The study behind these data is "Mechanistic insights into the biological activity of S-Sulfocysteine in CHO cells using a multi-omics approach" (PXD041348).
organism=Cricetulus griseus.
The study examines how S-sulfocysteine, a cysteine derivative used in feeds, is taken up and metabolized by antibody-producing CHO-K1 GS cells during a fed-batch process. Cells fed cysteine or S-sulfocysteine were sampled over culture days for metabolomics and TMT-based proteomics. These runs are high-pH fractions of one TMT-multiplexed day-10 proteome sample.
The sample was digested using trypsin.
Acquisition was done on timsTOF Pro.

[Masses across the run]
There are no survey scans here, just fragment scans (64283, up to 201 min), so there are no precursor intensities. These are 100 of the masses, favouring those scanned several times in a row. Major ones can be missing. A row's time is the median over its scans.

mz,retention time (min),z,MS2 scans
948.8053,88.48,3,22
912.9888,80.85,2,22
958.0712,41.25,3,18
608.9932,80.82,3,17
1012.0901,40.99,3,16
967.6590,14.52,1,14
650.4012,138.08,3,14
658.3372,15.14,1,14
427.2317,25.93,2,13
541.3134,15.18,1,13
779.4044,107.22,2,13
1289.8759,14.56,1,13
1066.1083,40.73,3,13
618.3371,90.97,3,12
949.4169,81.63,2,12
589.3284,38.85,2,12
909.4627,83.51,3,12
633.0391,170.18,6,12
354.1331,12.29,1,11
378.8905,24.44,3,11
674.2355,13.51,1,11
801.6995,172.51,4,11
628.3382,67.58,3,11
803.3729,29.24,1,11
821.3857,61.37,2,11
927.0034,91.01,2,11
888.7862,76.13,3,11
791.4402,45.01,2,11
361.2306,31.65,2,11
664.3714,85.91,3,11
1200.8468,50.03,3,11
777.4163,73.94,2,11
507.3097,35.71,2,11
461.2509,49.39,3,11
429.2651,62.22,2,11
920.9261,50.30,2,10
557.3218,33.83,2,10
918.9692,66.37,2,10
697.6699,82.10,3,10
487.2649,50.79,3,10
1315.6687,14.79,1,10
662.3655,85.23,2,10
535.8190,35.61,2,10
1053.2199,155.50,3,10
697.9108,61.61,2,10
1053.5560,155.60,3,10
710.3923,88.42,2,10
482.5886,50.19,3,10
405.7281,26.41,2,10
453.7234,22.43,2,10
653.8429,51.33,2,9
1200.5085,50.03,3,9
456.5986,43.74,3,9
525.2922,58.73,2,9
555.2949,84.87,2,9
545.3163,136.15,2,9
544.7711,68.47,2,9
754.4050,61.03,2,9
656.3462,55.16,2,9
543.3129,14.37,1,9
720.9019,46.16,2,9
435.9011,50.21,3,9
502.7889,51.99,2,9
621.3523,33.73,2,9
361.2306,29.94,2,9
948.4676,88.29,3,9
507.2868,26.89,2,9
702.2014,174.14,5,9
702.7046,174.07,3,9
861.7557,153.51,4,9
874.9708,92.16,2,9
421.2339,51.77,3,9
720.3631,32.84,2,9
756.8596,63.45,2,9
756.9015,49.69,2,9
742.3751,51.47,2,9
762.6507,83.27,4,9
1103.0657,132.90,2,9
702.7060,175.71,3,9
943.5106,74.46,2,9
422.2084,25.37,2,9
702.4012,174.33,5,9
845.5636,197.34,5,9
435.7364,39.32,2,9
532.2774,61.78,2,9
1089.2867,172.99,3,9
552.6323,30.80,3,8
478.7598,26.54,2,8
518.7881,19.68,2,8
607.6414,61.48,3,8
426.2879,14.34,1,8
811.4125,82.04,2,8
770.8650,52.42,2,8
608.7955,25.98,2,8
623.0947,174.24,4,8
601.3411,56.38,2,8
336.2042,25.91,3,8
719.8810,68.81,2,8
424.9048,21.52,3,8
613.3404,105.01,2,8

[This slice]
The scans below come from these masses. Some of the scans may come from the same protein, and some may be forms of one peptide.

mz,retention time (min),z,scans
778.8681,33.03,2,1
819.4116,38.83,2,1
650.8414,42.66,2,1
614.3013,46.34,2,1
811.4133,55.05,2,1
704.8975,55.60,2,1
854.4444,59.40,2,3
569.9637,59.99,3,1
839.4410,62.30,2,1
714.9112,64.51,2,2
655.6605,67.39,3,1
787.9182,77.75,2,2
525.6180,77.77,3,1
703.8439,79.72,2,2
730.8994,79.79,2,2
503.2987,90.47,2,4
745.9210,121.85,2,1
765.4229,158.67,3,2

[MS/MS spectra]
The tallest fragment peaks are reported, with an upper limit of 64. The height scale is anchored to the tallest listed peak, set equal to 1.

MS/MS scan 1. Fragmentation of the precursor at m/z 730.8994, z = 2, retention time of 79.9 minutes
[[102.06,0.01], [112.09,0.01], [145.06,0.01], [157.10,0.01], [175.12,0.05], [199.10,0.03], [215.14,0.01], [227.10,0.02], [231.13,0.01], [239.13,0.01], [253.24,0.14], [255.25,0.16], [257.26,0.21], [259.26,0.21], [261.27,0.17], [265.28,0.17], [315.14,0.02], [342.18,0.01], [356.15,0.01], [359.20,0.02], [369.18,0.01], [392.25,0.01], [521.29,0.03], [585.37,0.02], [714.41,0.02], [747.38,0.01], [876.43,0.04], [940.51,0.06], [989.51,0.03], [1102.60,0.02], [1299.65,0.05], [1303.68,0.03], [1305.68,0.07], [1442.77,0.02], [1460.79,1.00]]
Annotated peaks:
mz,ion
102.06,imm(E)
112.09,imm(R-NH3)
175.12,y1
342.18,y3-NH3
359.20,y3
392.25,b1
521.29,b2
585.37,y5
714.41,y6
747.38,b4
876.43,b5
940.51,y8
989.51,b6
1102.60,b7
1460.79,precursor
Rank 1: [TMTpro]-SEPEEIIPSR [0.90]
Source protein: Tyrosine--tRNA ligase (Yars1, A0A8C2LU27)

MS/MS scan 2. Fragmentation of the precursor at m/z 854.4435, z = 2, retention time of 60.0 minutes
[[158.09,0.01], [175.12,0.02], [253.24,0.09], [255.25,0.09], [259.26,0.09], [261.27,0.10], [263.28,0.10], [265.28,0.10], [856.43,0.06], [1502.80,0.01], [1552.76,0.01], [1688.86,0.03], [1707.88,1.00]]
Annotated peaks:
mz,ion
158.09,y1-NH3
175.12,y1
1707.88,precursor
Rank 1: [TMTpro]-TDEGVSAPVSGGTAR [0.60]
Source protein: UHRF1-binding protein 1 (I79_013627, G3HS02), if the peptide is right

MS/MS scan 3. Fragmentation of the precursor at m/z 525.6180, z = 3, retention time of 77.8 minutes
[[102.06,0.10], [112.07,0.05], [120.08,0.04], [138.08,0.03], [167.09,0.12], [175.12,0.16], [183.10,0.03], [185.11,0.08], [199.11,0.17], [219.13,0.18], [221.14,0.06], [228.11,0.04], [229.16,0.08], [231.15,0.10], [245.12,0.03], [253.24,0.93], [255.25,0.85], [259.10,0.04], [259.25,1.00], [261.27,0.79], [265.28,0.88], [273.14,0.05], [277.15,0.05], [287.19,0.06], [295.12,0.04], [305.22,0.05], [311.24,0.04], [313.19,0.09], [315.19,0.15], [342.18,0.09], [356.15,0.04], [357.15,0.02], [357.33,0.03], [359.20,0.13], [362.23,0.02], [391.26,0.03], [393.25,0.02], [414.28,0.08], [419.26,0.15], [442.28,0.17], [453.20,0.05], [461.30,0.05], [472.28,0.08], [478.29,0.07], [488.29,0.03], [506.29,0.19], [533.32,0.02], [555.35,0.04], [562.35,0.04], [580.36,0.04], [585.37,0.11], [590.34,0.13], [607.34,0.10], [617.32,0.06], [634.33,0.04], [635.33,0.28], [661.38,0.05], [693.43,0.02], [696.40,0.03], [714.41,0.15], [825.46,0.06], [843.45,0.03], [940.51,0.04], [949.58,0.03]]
Against scan 1, the neutral mass is about 114.05 Da heavier. The peaks in common include that scan's y1, y3, y5, y6 and y8. Shifted by that mass: that scan's b1 to 506.29 (b2 here), b2 to 635.33 (b3 here).
Annotated peaks:
mz,ion
102.06,imm(E)
175.12,y1
245.12,y2-NH3
305.22,intact tag
342.18,y3-NH3
359.20,y3
391.26,a1
419.26,b1
472.28,y4
478.29,a2
506.29,b2
585.37,y5
607.34,a3
617.32,b3-H2O
635.33,b3
696.40,y6-H2O
714.41,y6
825.46,y7-H2O
843.45,y7
940.51,y8
Rank 1: [TMTpro]-NSEPEEIIPSR [0.99]
Source protein: Tyrosine--tRNA ligase (Yars1, A0A8C2LU27)

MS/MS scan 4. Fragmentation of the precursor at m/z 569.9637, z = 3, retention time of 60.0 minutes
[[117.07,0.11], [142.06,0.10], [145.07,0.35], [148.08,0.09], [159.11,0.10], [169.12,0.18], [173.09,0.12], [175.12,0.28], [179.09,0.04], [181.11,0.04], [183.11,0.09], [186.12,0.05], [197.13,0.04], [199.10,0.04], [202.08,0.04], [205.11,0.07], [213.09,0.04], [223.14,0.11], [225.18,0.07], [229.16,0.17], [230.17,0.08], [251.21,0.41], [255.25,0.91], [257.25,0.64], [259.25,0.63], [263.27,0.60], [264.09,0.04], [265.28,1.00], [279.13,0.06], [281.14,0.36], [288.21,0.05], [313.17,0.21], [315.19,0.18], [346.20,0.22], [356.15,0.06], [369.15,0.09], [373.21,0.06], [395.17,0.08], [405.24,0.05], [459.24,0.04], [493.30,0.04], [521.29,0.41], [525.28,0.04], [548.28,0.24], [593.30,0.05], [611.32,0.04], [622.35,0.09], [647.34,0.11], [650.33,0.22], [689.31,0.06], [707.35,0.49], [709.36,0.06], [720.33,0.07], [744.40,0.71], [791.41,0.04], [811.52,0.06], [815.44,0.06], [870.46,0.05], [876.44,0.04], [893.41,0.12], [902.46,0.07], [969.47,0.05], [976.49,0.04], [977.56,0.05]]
Annotated peaks:
mz,ion
175.12,y1
202.08,internal SGG
493.30,a2
521.29,b2
548.28,y6
647.34,y7
650.33,b3
707.35,b4
744.40,y8
815.44,y9
902.46,y10
Rank 1: [TMTpro]-TDEGVSAPVSGGTAR [0.99]
Source protein: UHRF1-binding protein 1 (I79_013627, G3HS02)

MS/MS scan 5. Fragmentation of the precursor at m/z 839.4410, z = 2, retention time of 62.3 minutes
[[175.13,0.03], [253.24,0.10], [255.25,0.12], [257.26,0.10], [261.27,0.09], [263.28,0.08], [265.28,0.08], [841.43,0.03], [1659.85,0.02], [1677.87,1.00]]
Annotated peaks:
mz,ion
1677.87,precursor
Rank 1: [TMTpro]-EAQEQAAALGTER [0.60]
Source protein: Kinesin-like protein KIFC1 (Q60443), if the peptide is right

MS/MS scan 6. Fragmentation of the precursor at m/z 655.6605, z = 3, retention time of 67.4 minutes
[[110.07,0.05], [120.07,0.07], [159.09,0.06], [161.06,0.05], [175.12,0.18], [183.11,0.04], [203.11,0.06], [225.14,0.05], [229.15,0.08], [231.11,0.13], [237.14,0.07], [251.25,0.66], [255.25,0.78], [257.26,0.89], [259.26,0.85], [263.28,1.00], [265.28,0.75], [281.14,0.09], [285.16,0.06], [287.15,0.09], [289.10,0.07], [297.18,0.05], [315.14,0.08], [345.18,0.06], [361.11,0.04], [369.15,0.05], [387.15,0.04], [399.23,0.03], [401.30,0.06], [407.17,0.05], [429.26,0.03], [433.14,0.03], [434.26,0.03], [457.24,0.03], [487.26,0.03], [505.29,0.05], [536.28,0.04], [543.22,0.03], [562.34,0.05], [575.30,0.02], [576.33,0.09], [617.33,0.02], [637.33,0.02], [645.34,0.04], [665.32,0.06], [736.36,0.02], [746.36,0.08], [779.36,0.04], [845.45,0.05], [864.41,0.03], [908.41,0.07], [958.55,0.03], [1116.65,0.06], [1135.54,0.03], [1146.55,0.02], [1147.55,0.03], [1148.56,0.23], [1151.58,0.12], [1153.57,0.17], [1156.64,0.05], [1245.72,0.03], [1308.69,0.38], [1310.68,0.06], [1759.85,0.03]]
Annotated peaks:
mz,ion
175.12,y1
434.26,b1
487.26,y8++
505.29,b2
576.33,b3
617.33,y5
736.36,b4
746.36,y6
845.45,y7
864.41,b5
Rank 1: [TMTpro]-EAAC[Carbamidomethyl]QQQVEIEEAR [0.90]
Source protein: Agrin (Agrn, A0A061IHM8)

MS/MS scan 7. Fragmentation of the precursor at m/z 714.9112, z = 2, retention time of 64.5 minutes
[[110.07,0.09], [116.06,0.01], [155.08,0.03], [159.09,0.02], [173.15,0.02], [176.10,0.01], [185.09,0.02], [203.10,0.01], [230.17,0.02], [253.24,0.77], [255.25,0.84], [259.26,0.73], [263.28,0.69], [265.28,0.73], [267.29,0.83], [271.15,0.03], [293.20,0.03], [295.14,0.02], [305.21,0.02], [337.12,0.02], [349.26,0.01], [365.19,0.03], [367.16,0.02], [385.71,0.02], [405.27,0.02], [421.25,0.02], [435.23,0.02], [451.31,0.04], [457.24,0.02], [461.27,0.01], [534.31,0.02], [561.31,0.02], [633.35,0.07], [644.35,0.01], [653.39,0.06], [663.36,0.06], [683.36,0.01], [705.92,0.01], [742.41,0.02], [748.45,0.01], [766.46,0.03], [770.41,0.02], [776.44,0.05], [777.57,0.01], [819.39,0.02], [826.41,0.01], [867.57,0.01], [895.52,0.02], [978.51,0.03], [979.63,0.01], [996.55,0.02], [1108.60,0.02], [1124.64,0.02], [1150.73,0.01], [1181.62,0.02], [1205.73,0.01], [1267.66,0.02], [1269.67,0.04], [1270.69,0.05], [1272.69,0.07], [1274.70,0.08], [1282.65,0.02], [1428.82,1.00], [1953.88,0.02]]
Annotated peaks:
mz,ion
305.21,intact tag
451.31,y1
534.31,y7++
653.39,y3
663.36,b4
705.92,precursor-H2O++
748.45,y4-H2O
766.46,y4
776.44,b5
895.52,y5
978.51,b7
996.55,y6
1428.82,precursor
Rank 1: [TMTpro]-GATEISDK[TMTpro] [0.90]
Source protein: Large ribosomal subunit protein uL22 (I79_013093, G3HQJ1)

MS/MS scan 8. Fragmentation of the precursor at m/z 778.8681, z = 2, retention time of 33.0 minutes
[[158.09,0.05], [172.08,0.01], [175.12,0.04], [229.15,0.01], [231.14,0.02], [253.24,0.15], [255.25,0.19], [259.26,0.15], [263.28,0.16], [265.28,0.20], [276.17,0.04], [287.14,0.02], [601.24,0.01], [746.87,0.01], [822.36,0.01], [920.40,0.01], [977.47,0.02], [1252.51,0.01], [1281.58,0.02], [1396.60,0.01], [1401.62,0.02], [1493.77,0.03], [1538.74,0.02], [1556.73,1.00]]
Annotated peaks:
mz,ion
158.09,y1-NH3
175.12,y1
276.17,y2
822.36,b4
977.47,y9
1281.58,b9
Rank 1: [TMTpro]-C[Carbamidomethyl]DNQVSTGDTR [0.85]
Source protein: Agrin (Agrn, A0A061IHM8)

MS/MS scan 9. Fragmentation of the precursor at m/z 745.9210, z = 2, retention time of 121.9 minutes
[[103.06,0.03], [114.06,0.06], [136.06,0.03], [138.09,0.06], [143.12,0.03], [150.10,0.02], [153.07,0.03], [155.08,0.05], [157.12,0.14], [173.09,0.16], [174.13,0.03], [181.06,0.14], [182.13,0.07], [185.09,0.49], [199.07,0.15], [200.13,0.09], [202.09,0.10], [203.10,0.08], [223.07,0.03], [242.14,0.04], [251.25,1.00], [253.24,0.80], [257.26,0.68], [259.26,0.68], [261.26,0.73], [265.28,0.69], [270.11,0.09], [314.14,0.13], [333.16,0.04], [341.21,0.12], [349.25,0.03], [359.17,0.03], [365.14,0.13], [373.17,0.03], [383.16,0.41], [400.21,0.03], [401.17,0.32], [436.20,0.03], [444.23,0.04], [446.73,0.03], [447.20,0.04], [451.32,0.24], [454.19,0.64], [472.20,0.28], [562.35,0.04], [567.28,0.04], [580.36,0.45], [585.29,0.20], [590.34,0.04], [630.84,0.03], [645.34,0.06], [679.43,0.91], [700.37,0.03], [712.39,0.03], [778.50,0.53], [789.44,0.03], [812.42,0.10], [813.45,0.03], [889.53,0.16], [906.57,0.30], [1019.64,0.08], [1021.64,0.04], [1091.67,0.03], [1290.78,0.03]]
Annotated peaks:
mz,ion
114.06,b1
185.09,b2
314.14,b3
373.17,a4
383.16,b4-H2O
401.17,b4
451.32,y1
454.19,b5-H2O
472.20,b5
562.35,y2-H2O
567.28,b6-H2O
580.36,y2
585.29,b6
679.43,y3
778.50,y4
812.42,b8
889.53,y5-NH3
906.57,y5
1019.64,y6
Rank 1: [Acetyl]-AAESALQVVEK[TMTpro] [0.99]
Source protein: Elongin-A (Eloa, A0A9J7FEY4)

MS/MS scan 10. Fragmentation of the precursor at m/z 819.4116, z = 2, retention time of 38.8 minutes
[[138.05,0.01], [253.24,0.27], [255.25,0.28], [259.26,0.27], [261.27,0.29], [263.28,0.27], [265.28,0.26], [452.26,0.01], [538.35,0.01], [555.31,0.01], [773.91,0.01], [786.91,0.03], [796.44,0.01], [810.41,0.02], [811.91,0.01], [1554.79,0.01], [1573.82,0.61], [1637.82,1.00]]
Annotated peaks:
mz,ion
538.35,y2
796.44,y4
810.41,precursor-H2O++
1637.82,precursor
Rank 1: [TMTpro]-M[Oxidation]SSSEEESK[TMTpro] [0.90]
Source protein: Tyrosine--tRNA ligase (Yars1, A0A8C2LU27)

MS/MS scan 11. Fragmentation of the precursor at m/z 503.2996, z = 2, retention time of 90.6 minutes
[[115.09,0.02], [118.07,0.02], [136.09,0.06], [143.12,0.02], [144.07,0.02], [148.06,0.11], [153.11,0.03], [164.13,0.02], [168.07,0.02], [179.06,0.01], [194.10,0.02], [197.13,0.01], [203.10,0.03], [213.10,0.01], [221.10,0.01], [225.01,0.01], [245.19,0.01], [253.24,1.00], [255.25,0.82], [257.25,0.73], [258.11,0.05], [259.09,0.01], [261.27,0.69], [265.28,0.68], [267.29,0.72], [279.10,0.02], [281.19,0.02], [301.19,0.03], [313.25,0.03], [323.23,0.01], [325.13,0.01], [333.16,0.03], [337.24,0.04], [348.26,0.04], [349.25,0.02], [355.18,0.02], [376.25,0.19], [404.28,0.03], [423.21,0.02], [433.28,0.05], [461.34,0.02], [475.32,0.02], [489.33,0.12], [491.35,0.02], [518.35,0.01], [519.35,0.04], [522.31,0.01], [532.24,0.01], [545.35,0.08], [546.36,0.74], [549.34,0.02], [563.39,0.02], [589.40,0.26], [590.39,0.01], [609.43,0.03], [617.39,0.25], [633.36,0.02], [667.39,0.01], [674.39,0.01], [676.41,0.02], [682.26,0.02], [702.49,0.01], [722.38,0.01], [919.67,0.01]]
Annotated peaks: no ion series assigned
Rank 1: no reliable match

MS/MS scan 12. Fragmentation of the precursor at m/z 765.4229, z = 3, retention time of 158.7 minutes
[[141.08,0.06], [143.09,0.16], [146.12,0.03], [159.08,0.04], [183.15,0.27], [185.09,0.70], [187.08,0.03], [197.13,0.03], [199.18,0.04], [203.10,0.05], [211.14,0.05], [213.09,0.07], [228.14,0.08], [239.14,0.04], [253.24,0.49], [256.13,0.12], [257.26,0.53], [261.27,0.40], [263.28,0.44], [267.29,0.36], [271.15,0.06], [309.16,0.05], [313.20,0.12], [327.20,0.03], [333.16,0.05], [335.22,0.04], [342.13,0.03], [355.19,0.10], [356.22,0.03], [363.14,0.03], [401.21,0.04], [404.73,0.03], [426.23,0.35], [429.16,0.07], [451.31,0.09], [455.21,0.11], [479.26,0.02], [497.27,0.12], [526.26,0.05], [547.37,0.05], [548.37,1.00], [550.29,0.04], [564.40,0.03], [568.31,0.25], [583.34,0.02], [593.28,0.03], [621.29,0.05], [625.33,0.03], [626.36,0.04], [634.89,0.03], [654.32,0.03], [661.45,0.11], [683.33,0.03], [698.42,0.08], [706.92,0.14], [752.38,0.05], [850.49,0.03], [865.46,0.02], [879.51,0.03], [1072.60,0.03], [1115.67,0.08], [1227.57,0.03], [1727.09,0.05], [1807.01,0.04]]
Annotated peaks:
mz,ion
185.09,b2
256.13,b3
342.13,internal PDE
356.22,internal ELL
426.23,b5
429.16,internal SPDE
451.31,y1
455.21,internal PDEL
479.26,b6-H2O
497.27,b6
548.37,y2
568.31,b7
625.33,b8
661.45,y3
706.92,y10++
1115.67,y7
Rank 1: [Acetyl]-AAAVAAAGAGEPLSPDELLPK[TMTpro] [0.99]
Source protein: Mitochondrial import receptor subunit TOM22 homolog (I79_017634, G3I2J8)

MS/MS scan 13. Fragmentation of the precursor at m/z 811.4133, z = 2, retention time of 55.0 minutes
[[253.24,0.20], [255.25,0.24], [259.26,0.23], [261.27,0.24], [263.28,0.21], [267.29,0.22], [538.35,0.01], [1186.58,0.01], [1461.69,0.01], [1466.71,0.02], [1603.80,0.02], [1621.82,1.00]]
Annotated peaks:
mz,ion
538.35,y2
1186.58,y8
1621.82,precursor
Rank 1: [TMTpro]-MSSSEEESK[TMTpro] [0.90]
Source protein: Tyrosine--tRNA ligase (Yars1, A0A8C2LU27)

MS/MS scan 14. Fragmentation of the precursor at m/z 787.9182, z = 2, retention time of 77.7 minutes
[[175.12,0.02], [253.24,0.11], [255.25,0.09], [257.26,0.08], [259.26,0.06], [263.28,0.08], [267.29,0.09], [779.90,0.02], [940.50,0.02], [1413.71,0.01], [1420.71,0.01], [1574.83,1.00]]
Annotated peaks:
mz,ion
175.12,y1
940.50,y8
1574.83,precursor
Rank 1: [TMTpro]-NSEPEEIIPSR [0.60]
Source protein: Tyrosine--tRNA ligase (Yars1, A0A8C2LU27), if the peptide is right

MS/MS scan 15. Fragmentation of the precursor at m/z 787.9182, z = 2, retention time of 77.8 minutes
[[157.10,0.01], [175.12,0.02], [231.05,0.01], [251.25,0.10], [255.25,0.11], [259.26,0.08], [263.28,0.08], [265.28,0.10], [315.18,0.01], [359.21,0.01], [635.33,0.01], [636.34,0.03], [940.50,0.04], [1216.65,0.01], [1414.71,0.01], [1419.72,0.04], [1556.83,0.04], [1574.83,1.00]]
The same neutral mass as scan 3, at another charge and at about the same time. Recurring here: that scan's b3, y1 and y8.
Annotated peaks:
mz,ion
175.12,y1
635.33,b3
940.50,y8
1216.65,b8
1574.83,precursor
Rank 1: [TMTpro]-NSEPEEIIPSR [0.90]
Source protein: Tyrosine--tRNA ligase (Yars1, A0A8C2LU27)

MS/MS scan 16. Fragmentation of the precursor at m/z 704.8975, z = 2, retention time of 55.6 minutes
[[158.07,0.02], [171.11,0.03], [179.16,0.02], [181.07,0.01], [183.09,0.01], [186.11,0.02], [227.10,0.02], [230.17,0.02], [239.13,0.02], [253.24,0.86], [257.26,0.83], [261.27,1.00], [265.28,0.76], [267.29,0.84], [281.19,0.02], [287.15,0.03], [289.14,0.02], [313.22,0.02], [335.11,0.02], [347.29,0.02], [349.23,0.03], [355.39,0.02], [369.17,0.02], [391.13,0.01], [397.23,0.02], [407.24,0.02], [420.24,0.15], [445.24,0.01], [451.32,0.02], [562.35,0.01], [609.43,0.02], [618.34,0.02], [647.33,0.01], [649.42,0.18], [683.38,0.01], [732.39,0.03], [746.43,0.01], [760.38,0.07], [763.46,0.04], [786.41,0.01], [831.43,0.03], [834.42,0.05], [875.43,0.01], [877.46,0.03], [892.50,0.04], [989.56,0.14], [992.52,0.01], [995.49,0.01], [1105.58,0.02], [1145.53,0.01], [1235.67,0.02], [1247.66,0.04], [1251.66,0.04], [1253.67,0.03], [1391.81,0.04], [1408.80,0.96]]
Annotated peaks:
mz,ion
420.24,b1
451.32,y1
618.34,a3
649.42,y3
746.43,y4-NH3
760.38,b4
763.46,y4
892.50,y5
989.56,y6
1408.80,precursor
Rank 1: [TMTpro]-DPENPTK[TMTpro] [0.85]
Source protein: Large ribosomal subunit protein uL22 (I79_013093, G3HQJ1)

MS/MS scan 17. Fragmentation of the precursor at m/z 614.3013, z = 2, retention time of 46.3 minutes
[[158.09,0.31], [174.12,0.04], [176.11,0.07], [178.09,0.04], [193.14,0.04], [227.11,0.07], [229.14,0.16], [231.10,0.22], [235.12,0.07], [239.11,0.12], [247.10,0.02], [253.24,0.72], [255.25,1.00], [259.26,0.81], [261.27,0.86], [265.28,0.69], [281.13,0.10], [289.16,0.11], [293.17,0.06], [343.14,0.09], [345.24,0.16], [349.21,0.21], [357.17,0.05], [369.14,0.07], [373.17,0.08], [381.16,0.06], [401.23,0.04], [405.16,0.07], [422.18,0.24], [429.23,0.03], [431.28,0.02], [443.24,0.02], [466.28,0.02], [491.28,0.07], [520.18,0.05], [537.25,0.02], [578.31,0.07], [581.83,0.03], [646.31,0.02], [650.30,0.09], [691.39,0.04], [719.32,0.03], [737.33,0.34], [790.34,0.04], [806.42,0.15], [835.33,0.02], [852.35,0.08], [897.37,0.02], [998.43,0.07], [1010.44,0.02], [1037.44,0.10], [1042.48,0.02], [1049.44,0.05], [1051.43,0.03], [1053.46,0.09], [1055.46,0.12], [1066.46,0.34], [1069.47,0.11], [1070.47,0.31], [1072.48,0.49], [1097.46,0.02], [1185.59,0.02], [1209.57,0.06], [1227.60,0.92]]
Annotated peaks:
mz,ion
158.09,y1-NH3
405.16,y3-NH3
422.18,y3
491.28,b2
520.18,y4-NH3
578.31,b3
650.30,y5
691.39,b4
719.32,y6-H2O
737.33,y6
806.42,b5
835.33,y7-NH3
852.35,y7
1227.60,precursor
Rank 1: [TMTpro]-ADSLDC[Carbamidomethyl]SR [0.90]
Source protein: BMS1, ribosome biogenesis factor (Bms1, G3HKS8)

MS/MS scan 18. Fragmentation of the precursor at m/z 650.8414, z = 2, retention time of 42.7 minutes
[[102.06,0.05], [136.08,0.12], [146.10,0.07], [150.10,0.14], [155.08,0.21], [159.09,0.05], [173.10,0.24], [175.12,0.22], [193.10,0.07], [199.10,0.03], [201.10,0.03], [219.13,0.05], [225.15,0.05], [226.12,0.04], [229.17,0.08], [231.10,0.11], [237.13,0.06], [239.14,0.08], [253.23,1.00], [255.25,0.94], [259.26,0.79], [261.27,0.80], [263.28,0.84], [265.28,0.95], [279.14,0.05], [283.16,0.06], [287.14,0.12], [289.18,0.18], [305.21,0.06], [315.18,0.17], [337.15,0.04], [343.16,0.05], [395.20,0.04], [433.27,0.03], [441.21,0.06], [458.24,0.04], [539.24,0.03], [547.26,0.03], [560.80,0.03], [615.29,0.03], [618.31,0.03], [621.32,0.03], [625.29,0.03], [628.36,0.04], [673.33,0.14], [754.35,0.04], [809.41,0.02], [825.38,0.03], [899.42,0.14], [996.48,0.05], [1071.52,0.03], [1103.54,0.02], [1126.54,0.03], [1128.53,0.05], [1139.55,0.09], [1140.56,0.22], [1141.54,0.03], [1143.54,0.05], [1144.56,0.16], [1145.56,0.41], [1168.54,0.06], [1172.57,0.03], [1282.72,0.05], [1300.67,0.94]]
Annotated peaks:
mz,ion
102.06,imm(E)
305.21,intact tag
441.21,y4-NH3
458.24,y4
628.36,b3
673.33,y7
899.42,y9
Rank 1: [TMTpro]-PPEGSAPGER [0.50]
Source protein: Tyrosine--tRNA ligase (Yars1, A0A8C2LU27), if the peptide is right

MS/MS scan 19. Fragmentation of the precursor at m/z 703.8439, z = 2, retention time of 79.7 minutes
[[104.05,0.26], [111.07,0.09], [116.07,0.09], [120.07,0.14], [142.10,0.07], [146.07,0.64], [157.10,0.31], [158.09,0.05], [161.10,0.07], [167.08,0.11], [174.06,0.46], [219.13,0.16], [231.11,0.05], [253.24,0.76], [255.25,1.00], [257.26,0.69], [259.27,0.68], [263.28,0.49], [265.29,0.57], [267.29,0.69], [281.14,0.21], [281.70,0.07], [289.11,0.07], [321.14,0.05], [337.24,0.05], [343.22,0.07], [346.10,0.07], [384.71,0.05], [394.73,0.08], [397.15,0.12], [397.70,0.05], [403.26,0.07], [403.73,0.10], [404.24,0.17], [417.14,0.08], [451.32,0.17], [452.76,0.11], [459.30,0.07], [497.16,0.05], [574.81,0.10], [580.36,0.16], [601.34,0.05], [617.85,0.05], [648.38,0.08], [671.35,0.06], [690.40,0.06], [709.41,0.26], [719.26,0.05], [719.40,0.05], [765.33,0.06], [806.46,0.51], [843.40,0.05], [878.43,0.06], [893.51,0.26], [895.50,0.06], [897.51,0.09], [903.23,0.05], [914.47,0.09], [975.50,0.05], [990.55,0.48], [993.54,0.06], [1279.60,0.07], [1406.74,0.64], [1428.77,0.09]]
Annotated peaks:
mz,ion
104.05,imm(M)
146.07,a1
174.06,b1
346.10,b3
417.14,b4
451.32,y1
580.36,y2
709.41,y3
806.46,y4
893.51,y5
990.55,y6
Rank 1: [Acetyl]-MGDAPSPEEK[TMTpro] [0.99]
Source protein: Tyrosine--tRNA ligase (Yars1, A0A8C2LU27)

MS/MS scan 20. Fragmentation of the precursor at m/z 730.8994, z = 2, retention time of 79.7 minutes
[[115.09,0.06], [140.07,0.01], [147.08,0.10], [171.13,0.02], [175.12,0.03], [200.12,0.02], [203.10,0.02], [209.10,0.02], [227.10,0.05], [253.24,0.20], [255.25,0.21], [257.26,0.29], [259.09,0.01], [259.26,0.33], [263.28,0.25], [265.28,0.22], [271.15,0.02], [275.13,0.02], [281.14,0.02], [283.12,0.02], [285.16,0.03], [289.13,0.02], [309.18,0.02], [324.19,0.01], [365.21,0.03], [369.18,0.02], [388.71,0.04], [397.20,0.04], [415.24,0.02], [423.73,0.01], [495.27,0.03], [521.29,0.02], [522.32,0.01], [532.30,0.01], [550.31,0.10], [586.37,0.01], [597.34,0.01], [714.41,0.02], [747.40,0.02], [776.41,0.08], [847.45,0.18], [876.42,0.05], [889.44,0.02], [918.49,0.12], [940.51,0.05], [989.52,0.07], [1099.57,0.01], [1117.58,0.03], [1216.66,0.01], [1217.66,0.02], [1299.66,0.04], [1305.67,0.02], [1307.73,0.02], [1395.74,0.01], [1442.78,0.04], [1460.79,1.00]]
The same precursor as scan 1 and at about the same time. Shared peaks include scan 1's b2, b5, b6, y1, y6 and y8.
Annotated peaks:
mz,ion
175.12,y1
521.29,b2
714.41,y6
876.42,b5
940.51,y8
989.52,b6
1460.79,precursor
Rank 1: [TMTpro]-SEPEEIIPSR [0.70]
Source protein: Tyrosine--tRNA ligase (Yars1, A0A8C2LU27), if the peptide is right

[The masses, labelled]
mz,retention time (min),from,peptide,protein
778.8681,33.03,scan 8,[TMTpro]-C[Carbamidomethyl]DNQVSTGDTR,Agrn
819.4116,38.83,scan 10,[TMTpro]-M[Oxidation]SSSEEESK[TMTpro],Yars1
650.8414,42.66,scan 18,[TMTpro]-PPEGSAPGER (uncertain),"Yars1, if the peptide is right"
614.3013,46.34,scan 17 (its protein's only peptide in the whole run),[TMTpro]-ADSLDC[Carbamidomethyl]SR,Bms1 (rests on one peptide)
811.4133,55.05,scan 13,[TMTpro]-MSSSEEESK[TMTpro],Yars1
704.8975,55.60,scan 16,[TMTpro]-DPENPTK[TMTpro],Large ribosomal subunit protein uL22 (G3HQJ1)
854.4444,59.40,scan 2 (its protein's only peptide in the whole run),[TMTpro]-TDEGVSAPVSGGTAR (uncertain),"UHRF1-binding protein 1 (G3HS02), if the peptide is right (rests on one peptide)"
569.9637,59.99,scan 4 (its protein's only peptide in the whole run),[TMTpro]-TDEGVSAPVSGGTAR,UHRF1-binding protein 1 (G3HS02) (rests on one peptide)
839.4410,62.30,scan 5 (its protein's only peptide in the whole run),[TMTpro]-EAQEQAAALGTER (uncertain),"Kinesin-like protein KIFC1 (Q60443), if the peptide is right (rests on one peptide)"
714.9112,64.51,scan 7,[TMTpro]-GATEISDK[TMTpro],Large ribosomal subunit protein uL22 (G3HQJ1)
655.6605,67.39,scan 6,[TMTpro]-EAAC[Carbamidomethyl]QQQVEIEEAR,Agrn
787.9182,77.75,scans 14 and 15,[TMTpro]-NSEPEEIIPSR,Yars1
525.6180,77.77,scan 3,[TMTpro]-NSEPEEIIPSR,Yars1
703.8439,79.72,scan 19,[Acetyl]-MGDAPSPEEK[TMTpro],Yars1
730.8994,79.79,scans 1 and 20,[TMTpro]-SEPEEIIPSR,Yars1
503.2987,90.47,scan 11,unknown,-
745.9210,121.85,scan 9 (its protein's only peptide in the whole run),[Acetyl]-AAESALQVVEK[TMTpro],Eloa (rests on one peptide)
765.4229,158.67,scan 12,[Acetyl]-AAAVAAAGAGEPLSPDELLPK[TMTpro],Mitochondrial import receptor subunit TOM22 homolog (G3I2J8)

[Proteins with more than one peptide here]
- Scans 1, 3, 10, 13, 15 and 19: 4 peptides of Tyrosine--tRNA ligase (Yars1, A0A8C2LU27). These scans cover residues 37-46, 259-267 and 393-403 of its 564 residues. Scans 14, 18 and 20 may belong here too.
- Scans 6 and 8: 2 peptides of Agrin (Agrn, A0A061IHM8). These scans cover residues 105-115 and 649-662 of its 2036 residues.
- Scans 7 and 16: 2 peptides of Large ribosomal subunit protein uL22 (I79_013093, G3HQJ1). These scans cover residues 7-13 and 224-231 of its 234 residues.